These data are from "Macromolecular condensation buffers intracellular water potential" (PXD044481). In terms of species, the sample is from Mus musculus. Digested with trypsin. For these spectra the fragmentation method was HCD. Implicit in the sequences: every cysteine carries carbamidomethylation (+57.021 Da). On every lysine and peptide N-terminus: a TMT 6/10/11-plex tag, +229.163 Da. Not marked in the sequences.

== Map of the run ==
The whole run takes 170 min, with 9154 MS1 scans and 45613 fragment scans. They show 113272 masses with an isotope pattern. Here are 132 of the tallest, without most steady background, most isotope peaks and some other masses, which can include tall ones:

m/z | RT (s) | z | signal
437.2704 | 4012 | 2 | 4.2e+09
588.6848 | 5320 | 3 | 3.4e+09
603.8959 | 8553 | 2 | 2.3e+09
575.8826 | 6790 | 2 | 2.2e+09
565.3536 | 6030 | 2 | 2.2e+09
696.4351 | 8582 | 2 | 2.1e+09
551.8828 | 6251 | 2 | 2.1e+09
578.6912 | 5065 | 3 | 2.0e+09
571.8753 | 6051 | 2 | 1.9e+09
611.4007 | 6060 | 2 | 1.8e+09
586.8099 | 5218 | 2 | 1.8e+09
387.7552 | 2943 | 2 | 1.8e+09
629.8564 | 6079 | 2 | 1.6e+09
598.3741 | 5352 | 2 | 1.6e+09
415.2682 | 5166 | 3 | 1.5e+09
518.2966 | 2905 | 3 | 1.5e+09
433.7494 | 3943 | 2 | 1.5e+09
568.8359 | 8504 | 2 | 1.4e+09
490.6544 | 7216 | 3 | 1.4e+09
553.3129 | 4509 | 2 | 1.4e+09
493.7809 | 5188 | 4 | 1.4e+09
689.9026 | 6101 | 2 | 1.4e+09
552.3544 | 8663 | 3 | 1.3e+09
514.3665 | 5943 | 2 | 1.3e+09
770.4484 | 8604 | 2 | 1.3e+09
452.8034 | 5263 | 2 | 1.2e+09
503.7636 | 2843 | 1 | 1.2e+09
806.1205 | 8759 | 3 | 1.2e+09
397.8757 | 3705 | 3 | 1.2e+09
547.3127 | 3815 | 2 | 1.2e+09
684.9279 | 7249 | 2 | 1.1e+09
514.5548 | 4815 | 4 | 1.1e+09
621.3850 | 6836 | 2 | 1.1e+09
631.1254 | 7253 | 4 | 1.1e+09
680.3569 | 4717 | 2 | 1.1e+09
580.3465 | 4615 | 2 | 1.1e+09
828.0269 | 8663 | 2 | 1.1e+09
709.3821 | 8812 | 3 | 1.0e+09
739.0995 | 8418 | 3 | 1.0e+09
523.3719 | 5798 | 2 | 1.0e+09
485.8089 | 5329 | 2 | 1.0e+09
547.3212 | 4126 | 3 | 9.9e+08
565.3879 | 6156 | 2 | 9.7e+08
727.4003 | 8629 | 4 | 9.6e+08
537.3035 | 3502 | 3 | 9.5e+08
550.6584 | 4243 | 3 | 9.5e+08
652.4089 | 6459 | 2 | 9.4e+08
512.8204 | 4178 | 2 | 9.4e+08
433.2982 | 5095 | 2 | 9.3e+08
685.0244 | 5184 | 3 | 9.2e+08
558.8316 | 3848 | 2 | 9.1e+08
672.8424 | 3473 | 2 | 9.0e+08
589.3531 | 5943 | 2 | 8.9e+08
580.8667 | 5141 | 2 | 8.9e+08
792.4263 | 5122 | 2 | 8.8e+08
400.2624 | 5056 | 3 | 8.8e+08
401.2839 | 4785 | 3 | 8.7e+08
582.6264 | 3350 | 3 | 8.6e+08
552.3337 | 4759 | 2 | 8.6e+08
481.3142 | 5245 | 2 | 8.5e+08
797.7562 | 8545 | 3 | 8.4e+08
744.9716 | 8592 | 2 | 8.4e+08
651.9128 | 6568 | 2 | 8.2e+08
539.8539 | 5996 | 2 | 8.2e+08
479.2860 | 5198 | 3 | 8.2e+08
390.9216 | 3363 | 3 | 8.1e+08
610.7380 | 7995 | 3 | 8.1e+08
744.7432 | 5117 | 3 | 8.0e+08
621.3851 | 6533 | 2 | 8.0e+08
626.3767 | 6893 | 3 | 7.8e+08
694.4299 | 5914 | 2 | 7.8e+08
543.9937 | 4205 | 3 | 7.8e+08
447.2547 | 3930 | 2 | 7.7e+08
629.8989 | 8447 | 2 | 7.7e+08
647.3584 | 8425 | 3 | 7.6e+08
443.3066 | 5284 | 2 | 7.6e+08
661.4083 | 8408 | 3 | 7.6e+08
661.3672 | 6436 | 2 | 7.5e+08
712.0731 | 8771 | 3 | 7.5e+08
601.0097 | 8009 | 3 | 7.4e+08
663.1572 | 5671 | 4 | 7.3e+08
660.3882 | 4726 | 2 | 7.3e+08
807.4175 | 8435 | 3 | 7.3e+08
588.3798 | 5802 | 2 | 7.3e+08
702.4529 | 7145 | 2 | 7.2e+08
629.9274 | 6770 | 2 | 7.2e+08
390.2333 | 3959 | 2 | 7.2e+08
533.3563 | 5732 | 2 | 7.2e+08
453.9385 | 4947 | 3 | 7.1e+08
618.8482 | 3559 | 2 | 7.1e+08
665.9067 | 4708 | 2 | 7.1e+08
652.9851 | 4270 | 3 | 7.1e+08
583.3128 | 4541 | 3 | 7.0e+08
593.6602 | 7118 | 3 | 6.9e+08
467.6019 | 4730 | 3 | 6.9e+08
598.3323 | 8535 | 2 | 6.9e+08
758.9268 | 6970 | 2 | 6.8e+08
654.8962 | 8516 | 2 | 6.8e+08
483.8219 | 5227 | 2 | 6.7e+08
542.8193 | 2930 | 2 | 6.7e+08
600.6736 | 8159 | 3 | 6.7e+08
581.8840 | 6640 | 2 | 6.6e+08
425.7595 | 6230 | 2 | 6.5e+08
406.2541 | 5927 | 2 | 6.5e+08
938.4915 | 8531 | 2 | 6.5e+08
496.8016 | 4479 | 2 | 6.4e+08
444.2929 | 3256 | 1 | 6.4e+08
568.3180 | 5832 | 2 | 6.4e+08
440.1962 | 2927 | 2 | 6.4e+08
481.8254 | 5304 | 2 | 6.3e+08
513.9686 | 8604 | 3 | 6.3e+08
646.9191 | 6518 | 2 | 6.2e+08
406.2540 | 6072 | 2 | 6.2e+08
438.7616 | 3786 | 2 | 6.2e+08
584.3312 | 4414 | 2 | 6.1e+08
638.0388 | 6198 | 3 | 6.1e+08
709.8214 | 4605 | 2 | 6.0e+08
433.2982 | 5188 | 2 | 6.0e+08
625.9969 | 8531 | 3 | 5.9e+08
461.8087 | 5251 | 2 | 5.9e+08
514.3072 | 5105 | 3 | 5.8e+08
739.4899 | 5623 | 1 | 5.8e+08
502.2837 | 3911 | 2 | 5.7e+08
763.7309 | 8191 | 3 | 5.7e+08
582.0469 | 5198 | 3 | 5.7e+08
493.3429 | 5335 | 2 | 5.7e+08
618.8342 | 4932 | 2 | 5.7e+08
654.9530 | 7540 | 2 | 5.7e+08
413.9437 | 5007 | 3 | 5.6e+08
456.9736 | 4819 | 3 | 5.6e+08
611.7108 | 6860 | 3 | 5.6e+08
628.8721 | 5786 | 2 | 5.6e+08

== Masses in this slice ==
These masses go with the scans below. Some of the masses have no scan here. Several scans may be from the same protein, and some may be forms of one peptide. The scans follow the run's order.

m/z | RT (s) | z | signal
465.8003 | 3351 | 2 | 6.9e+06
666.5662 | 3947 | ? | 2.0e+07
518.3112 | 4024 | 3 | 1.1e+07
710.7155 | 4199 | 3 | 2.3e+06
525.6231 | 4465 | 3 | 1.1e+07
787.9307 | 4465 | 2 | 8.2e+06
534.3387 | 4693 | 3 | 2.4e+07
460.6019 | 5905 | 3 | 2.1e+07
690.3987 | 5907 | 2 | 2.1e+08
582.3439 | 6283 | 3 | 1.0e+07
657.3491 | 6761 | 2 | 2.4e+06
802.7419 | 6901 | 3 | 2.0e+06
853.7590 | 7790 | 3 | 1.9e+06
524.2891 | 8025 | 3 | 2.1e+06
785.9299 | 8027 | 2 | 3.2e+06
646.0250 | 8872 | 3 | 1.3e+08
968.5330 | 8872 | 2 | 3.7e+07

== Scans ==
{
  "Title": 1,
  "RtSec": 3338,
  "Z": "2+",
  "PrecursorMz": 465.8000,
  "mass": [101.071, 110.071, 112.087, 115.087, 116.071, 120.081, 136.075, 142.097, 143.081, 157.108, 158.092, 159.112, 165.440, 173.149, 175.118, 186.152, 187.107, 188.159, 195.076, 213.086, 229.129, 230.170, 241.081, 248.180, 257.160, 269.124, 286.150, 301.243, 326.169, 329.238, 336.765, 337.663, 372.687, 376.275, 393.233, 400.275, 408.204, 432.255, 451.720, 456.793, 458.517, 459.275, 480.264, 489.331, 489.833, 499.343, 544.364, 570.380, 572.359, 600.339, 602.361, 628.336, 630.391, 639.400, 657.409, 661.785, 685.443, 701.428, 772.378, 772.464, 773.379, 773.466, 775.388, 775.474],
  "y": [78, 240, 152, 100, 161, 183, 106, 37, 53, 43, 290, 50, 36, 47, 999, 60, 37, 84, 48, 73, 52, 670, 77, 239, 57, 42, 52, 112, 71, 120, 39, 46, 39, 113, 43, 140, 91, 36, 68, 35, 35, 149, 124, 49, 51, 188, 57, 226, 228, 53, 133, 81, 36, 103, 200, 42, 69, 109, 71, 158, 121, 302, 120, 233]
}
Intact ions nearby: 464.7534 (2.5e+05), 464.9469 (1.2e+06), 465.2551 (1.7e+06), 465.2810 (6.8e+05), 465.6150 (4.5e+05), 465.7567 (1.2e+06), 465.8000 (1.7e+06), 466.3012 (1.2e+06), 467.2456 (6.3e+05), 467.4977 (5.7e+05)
Labelled peaks: y1 +R = 175.118; y4 +ASV = 432.255; y6 +AV = 602.361; b1 +V = 329.238; b2 +A = 400.275; b3 +V = 499.343; b4 +A = 570.380; b5 +S = 657.409; y1-H2O = 157.108; y1-NH3 = 158.092; y2-NH3 = 257.160; b5-H2O = 639.400; a1 = 301.243; precursor-H2O(2+) = 456.793; R-NH3 immonium = 112.087; intact tag = 230.170
Best hit: VAVASVR [95%]

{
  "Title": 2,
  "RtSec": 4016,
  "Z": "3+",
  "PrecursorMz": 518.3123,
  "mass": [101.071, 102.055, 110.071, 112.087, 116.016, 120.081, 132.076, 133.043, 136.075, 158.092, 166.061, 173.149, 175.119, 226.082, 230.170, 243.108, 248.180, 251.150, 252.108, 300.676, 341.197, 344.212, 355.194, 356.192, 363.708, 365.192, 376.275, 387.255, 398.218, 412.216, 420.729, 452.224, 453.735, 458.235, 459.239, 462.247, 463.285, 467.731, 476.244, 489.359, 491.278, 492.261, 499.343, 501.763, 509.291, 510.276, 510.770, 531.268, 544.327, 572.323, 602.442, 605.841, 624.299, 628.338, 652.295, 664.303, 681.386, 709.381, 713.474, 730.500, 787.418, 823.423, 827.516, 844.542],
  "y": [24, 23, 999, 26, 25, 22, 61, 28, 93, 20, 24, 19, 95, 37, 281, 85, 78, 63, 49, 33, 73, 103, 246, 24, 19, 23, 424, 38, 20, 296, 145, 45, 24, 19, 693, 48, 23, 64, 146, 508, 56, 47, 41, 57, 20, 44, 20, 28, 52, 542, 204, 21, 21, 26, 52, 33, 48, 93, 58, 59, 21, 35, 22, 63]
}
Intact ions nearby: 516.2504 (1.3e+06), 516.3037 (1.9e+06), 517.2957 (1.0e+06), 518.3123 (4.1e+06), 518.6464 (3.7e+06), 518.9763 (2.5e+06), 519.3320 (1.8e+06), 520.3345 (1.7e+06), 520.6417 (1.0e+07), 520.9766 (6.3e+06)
Labelled peaks: y1 +K = 376.275; y2 +I = 489.359; y3 +I = 602.442; y4 +Q = 730.500; y5 +N = 844.542; b1 +N = 344.212; b2 +D = 459.239; b3 +L = 572.323; b4 +H = 709.381; b4(2+) = 355.194; b5 +N = 823.423; b5(2+) = 412.216; b6(2+) +Q = 476.244; y4-NH3 = 713.474; y5-NH3 = 827.516; b6-NH3(2+) = 467.731; a3 = 544.327; a4 = 681.386; internal-NQ = 243.108; internal-LH = 251.150; internal-HN = 252.108; internal-NQI = 356.192; internal-LHN = 365.192; Q immonium = 101.071; H immonium = 110.071; intact tag = 230.170
Best hit: NDLHNQIIK [99%]

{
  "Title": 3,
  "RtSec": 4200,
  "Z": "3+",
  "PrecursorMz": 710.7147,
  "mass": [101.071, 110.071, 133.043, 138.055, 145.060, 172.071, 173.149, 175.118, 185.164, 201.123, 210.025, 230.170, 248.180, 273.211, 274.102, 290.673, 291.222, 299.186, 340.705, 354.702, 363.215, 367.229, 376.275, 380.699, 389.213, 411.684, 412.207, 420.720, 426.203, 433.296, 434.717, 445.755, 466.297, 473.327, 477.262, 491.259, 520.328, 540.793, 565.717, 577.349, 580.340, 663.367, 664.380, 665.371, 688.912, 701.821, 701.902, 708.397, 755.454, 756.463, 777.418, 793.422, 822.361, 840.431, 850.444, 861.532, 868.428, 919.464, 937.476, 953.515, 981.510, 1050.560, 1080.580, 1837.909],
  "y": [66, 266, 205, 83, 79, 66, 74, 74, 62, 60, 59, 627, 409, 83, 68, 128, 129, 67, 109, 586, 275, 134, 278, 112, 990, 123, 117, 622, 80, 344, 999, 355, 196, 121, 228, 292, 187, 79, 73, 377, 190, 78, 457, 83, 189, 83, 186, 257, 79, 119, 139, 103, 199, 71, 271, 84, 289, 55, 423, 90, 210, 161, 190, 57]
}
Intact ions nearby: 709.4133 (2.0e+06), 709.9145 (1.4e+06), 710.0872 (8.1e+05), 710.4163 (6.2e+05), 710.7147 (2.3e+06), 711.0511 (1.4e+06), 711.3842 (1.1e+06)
Labelled peaks: y1 +K = 376.275; y2 +G = 433.296; y3 +S = 520.328; y4 +G = 577.349; y5 +S = 664.380; y6 +E = 793.422; y7 +G = 850.444; y8 +S = 937.476; y9 +I = 1050.560; b1 +H = 367.229; b2 +V = 466.297; b3 +N = 580.340; b3(2+) = 290.673; b4 +Q = 708.397; b4(2+) = 354.702; b5 +C = 868.428; b5(2+) = 434.717; b6 +I = 981.510; b6(2+) = 491.259; b7 +V = 1080.580; b7(2+) = 540.793; y8-H2O = 919.464; b5-NH3(2+) = 426.203; a5 = 840.431; a6 = 953.515; internal-SG = 145.060; internal-IS = 201.123; internal-SGE = 274.102; Q immonium = 101.071; H immonium = 110.071; C(cam) immonium = 133.043; intact tag = 230.170
Best hit: HVNQCIVISGESGSGK [99%]

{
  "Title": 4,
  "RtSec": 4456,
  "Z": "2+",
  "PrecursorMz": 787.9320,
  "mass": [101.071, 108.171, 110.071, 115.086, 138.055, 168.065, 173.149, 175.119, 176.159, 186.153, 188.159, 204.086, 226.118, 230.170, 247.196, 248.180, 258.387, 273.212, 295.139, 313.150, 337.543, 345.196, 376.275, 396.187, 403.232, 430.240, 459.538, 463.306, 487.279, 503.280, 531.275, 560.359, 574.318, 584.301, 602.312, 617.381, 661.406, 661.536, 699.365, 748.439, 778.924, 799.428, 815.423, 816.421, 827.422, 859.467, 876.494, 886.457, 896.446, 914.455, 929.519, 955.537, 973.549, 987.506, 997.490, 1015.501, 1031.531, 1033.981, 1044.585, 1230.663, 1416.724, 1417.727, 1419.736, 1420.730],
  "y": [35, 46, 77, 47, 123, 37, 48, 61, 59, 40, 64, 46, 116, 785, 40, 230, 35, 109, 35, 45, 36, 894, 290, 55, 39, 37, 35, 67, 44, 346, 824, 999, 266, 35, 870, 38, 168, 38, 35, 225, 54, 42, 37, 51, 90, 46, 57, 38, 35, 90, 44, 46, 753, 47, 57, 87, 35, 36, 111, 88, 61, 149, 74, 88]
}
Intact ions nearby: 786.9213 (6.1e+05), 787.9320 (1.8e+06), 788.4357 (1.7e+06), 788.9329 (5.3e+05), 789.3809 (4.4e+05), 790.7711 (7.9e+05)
Labelled peaks: y1 +K = 376.275; y2 +S = 463.306; y3 +P = 560.359; y4 +T = 661.406; y5 +S = 748.439; y6 +Q = 876.494; y7 +P = 973.549; y7(2+) = 487.279; y8 +A = 1044.585; y9 +W = 1230.663; b1 +D = 345.196; b2 +W = 531.275; b3 +A = 602.312; b4 +P = 699.365; b5 +Q = 827.422; b6 +S = 914.455; b7 +T = 1015.501; y6-NH3 = 859.467; y6-NH3(2+) = 430.240; y7-H2O = 955.537; b3-H2O = 584.301; b6-H2O = 896.446; b7-H2O = 997.490; a2 = 503.280; a3 = 574.318; a5 = 799.428; a6 = 886.457; a7 = 987.506; precursor-H2O(2+) = 778.924; internal-PQ = 226.118; internal-PQS-H2O = 295.139; internal-PQS = 313.150; Q immonium = 101.071; intact tag = 230.170
Best hit: DWAPQSTPSK [99%]

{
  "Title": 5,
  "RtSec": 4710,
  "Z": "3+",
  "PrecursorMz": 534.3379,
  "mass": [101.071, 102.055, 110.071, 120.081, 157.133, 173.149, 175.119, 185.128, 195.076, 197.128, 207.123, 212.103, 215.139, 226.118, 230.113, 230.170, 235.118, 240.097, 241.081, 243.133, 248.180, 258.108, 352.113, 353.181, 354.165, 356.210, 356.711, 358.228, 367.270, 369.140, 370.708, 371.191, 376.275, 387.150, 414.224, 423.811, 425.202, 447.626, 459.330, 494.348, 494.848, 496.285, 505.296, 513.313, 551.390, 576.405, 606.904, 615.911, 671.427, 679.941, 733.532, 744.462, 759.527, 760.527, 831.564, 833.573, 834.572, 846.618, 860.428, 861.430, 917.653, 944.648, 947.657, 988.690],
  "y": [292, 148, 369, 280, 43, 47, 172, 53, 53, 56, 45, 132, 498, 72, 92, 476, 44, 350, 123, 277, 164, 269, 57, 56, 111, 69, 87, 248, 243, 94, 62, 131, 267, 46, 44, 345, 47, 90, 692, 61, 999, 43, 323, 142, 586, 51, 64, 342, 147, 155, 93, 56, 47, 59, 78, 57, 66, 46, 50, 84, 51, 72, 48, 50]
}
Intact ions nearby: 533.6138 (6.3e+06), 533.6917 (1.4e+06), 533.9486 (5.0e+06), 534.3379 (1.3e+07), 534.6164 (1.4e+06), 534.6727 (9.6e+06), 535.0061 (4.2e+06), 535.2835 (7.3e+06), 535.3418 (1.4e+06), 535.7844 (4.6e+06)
Labelled peaks: y1 +K = 376.275; y2 +K = 733.532; y2(2+) = 367.270; y3 +L = 846.618; y3(2+) = 423.811; y4 +A = 917.653; y4(2+) = 459.330; Q immonium = 101.071; intact tag = 230.170
Best hit: YQYALKK [30%]

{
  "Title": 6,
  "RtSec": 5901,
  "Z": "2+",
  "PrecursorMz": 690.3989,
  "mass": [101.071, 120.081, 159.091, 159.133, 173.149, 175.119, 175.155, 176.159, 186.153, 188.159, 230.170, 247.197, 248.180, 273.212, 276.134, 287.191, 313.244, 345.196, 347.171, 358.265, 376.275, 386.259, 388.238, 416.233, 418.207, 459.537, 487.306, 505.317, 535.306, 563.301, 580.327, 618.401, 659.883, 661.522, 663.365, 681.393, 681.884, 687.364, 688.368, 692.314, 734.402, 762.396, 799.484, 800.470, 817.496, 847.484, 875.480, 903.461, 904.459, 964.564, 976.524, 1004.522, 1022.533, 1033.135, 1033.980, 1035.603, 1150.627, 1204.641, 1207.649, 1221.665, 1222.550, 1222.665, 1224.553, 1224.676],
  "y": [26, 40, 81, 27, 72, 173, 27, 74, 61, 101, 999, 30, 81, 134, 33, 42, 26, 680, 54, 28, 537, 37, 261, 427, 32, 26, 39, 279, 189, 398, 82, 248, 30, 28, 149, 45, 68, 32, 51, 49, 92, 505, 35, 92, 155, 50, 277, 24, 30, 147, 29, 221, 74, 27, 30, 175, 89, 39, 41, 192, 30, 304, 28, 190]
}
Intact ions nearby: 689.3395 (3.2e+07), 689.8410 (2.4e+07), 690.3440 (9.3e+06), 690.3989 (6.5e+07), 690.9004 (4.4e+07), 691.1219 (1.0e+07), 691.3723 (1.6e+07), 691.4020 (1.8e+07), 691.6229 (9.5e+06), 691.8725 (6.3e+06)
Labelled peaks: y1 +K = 376.275; y2 +E = 505.317; y3 +L = 618.401; y5 +QA = 817.496; y6 +F = 964.564; y7 +A = 1035.603; b1 +D = 345.196; b2 +A = 416.233; b3 +F = 563.301; b5 +QA = 762.396; b6 +L = 875.480; b7 +E = 1004.522; y1-H2O = 358.265; y2-H2O = 487.306; y5-H2O = 799.484; y5-NH3 = 800.470; a2 = 388.238; a3 = 535.306; a5 = 734.402; a6 = 847.484; a7 = 976.524; precursor-H2O(2+) = 681.393; precursor-NH3(2+) = 681.884; internal-FQ = 276.134; internal-AFQ = 347.171; internal-AFQA = 418.207; Q immonium = 101.071; F immonium = 120.081; intact tag = 230.170
Best hit: DAFQALEK [99%]

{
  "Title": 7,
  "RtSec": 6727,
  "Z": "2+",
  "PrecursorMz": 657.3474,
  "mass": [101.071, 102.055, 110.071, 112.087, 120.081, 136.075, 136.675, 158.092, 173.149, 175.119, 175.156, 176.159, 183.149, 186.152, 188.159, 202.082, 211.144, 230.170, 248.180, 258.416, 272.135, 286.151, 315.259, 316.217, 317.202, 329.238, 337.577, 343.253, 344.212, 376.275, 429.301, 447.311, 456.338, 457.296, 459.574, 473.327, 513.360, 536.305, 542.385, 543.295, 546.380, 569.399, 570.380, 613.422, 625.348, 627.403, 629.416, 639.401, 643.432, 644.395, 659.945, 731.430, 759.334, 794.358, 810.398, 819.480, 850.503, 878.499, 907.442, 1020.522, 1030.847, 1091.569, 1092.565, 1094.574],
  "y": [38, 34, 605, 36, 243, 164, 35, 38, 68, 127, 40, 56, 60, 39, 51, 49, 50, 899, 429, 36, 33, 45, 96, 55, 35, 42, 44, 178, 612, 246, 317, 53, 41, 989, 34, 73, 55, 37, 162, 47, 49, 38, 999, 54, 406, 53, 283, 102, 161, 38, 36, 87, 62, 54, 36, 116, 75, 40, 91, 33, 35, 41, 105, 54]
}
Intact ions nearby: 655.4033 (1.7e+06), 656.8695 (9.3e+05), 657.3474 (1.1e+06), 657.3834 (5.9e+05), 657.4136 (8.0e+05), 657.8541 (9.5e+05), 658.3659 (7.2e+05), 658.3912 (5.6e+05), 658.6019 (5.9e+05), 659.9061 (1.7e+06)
Labelled peaks: y1 +R = 175.119; b1 +L = 343.253; b2 +L = 456.338; b3 +G = 513.360; b4 +M = 644.395; b5 +S = 731.430; b6 +F = 878.499; y1-NH3 = 158.092; y2-NH3 = 272.135; y7-CH4SO = 794.358; y8-CH4SO = 907.442; a1 = 315.259; a6 = 850.503; precursor-CH4SO(2+) = 625.348; R-NH3 immonium = 112.087; F immonium = 120.081; intact tag = 230.170
Best hit: LLGMSFM(ox)NR [90%]

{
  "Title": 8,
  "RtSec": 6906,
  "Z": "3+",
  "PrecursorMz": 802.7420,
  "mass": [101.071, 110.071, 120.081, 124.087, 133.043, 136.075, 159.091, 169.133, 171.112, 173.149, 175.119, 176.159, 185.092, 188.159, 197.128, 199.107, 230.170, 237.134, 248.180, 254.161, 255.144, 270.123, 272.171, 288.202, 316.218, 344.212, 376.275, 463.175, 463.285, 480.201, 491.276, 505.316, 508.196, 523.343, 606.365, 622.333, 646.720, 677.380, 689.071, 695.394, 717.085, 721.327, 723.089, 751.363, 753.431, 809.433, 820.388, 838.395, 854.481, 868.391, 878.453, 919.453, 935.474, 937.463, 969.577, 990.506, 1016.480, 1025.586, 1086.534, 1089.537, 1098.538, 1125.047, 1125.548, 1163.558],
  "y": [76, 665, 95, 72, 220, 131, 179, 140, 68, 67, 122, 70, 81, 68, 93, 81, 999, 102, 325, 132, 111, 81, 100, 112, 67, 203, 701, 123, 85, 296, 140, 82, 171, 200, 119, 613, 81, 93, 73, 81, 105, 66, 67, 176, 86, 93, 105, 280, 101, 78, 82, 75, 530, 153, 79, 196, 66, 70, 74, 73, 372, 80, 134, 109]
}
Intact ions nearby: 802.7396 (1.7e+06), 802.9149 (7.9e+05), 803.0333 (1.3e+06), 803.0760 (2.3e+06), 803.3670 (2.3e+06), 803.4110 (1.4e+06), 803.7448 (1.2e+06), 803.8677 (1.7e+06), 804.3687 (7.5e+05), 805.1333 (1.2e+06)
Labelled peaks: y1 +K = 376.275; y3 +WD = 677.380; y6 +PSE = 990.506; b1 +N = 344.212; b2 +F = 491.276; b4 +ME = 751.363; b5 +S = 838.395; b6 +V = 937.463; b8 +PE = 1163.558; b5-H2O = 820.388; b6-H2O = 919.453; a1 = 316.218; a2 = 463.285; F immonium = 120.081; W immonium = 159.091; intact tag = 230.170
Best hit: NFMESVPEPRPSEWDK [99%]

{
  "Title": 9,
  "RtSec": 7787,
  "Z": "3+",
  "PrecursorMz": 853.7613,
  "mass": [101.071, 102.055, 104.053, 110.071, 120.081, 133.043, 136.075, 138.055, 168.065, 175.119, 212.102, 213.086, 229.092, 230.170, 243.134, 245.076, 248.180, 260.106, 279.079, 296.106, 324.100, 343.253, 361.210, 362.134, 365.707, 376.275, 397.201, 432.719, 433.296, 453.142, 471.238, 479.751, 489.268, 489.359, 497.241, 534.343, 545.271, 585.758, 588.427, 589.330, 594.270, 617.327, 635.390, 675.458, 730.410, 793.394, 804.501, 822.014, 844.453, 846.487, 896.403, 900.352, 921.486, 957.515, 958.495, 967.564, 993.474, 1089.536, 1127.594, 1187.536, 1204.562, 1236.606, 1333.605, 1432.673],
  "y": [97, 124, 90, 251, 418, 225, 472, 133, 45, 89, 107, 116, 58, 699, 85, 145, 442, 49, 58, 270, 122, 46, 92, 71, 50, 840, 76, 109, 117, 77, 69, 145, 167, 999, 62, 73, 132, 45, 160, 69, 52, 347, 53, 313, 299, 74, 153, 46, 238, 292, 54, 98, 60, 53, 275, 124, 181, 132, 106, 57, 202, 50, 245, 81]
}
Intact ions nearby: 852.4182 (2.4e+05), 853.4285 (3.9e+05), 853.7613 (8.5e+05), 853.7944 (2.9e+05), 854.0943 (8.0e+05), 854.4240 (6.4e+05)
Labelled peaks: y1 +K = 376.275; y2 +L = 489.359; y3 +V = 588.427; y4 +S = 675.458; y5 +E = 804.501; y6 +Y = 967.564; y7 +C = 1127.594; b1 +M = 361.210; b2 +Q = 489.268; b3 +Q = 617.327; b4 +L = 730.410; b5 +N = 844.453; b6 +N = 958.495; b7 +M = 1089.536; b8 +D = 1204.562; b9 +E = 1333.605; b10 +V = 1432.673; b8-NH3 = 1187.536; a3 = 589.330; internal-NN = 229.092; internal-DE = 245.076; internal-VC = 260.106; internal-CY-CO = 296.106; internal-CY = 324.100; internal-CYE = 453.142; Q immonium = 101.071; E immonium = 102.055; M immonium = 104.053; C(cam) immonium = 133.043; Y immonium = 136.075; intact tag = 230.170
Best hit: MQQLNNMDEVCYESVLK [99%]

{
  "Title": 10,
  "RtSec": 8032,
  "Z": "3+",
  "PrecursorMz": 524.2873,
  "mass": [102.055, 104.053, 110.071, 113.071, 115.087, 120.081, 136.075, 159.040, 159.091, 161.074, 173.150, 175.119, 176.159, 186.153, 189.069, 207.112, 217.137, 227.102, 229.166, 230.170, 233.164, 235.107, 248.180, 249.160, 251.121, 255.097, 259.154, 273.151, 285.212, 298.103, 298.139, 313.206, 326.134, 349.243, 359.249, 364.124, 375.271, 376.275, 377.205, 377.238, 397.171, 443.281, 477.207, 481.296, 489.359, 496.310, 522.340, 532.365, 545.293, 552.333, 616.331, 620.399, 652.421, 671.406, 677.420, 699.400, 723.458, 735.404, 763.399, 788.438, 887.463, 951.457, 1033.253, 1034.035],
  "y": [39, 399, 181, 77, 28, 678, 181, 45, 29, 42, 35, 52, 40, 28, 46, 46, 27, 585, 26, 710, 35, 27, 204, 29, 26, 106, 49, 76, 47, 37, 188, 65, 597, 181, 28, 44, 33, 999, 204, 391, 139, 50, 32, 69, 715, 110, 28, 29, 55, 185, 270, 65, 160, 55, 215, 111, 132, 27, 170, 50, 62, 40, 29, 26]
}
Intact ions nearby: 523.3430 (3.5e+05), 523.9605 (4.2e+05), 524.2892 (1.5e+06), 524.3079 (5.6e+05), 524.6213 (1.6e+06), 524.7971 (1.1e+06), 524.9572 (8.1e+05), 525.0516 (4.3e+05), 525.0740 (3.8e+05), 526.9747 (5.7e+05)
Labelled peaks: y1 +K = 376.275; y2 +L = 489.359; y3 +M = 620.399; y4 +G = 677.420; b1 +M(ox) = 377.205; b3 +PA = 545.293; b4 +A = 616.331; b5 +F = 763.399; b7 +MG = 951.457; y1-NH3 = 359.249; b3-CH4SO = 481.296; b4-CH4SO = 552.333; b5-CH4SO = 699.400; b7-CH4SO = 887.463; a5 = 735.404; internal-MG-CO = 161.074; internal-MG = 189.069; M immonium = 104.053; F immonium = 120.081; intact tag = 230.170
Best hit: M(ox)PAAFMGMLK [99%]

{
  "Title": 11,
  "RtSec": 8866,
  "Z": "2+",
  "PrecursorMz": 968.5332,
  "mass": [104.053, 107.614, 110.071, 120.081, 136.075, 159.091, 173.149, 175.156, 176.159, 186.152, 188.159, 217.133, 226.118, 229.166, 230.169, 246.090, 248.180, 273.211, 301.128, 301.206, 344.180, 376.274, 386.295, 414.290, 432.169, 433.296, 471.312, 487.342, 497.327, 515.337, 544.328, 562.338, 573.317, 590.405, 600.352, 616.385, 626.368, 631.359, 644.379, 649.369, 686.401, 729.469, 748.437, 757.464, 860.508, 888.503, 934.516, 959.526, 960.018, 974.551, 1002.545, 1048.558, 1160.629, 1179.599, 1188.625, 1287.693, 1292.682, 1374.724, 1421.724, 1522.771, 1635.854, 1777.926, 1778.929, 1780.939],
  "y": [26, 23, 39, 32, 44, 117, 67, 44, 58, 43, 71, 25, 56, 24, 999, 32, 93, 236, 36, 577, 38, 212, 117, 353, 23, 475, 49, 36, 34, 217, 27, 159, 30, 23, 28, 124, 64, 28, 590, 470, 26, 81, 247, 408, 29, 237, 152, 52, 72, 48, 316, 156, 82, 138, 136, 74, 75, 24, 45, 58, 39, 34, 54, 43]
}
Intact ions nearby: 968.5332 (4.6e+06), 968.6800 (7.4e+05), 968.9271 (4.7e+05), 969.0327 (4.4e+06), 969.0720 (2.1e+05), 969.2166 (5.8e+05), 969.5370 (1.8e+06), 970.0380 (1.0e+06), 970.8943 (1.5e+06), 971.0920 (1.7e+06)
Labelled peaks: y1 +K = 376.274; y2 +G = 433.296; y3 +E = 562.338; y4 +S = 649.369; y5 +V = 748.437; y6 +W = 934.516; y7 +N = 1048.558; y8 +M = 1179.599; y9 +L = 1292.682; y10 +E = 1421.724; y11 +T = 1522.771; y12 +L = 1635.854; b1 +A = 301.206; b2 +L = 414.290; b3 +T = 515.337; b4 +E = 644.379; b5 +L = 757.464; b6 +M = 888.503; b7 +N = 1002.545; b8 +W = 1188.625; b9 +V = 1287.693; b10 +S = 1374.724; y3-H2O = 544.328; y4-H2O = 631.359; b3-H2O = 497.327; b4-H2O = 626.368; a1 = 273.211; a2 = 386.295; a3 = 487.342; a4 = 616.385; a5 = 729.469; a6 = 860.508; a7 = 974.551; a8 = 1160.629; precursor-H2O(2+) = 959.526; precursor-NH3(2+) = 960.018; internal-MN = 246.090; internal-NW = 301.128; internal-LTE = 344.180; internal-MNW = 432.169; M immonium = 104.053; W immonium = 159.091; intact tag = 230.169
Best hit: ALTELMNWVSEGK [99%]

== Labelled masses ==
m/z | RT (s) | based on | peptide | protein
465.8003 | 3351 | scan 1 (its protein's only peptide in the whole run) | VAVASVR | Riox1 (rests on one peptide)
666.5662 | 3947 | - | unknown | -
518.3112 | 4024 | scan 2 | NDLHNQIIK | Myo9b
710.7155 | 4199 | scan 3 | HVNQCIVISGESGSGK | Myo9b
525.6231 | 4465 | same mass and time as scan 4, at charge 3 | DWAPQSTPSK | Ahr
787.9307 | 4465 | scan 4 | DWAPQSTPSK | Ahr
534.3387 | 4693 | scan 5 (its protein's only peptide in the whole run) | YQYALKK (only a guess) | Tanc2, if the peptide is right (rests on one peptide)
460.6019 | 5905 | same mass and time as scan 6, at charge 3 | DAFQALEK | Twf1
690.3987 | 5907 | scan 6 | DAFQALEK | Twf1
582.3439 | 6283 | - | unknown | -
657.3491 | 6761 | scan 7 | LLGMSFM(ox)NR | Lnpep
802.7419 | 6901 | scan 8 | NFMESVPEPRPSEWDK | Epb41
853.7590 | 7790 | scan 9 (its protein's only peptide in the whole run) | MQQLNNMDEVCYESVLK | Ascc3 (rests on one peptide)
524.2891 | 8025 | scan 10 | M(ox)PAAFMGMLK | Ptgr1
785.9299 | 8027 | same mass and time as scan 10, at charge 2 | M(ox)PAAFMGMLK | Ptgr1
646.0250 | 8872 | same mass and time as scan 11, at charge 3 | ALTELMNWVSEGK | Ptgr1
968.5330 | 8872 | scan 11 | ALTELMNWVSEGK | Ptgr1

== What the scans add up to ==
- Scans 2 and 3: 2 peptides of Myosin IXb (Myo9b, A0A8V5KX73). These scans cover residues 230-245 and 771-779 of its 1993 residues.
- Scans 10 and 11: 2 peptides of Prostaglandin reductase 1 (Ptgr1, Q91YR9). These scans cover residues 283-295 and 309-318 of its 329 residues.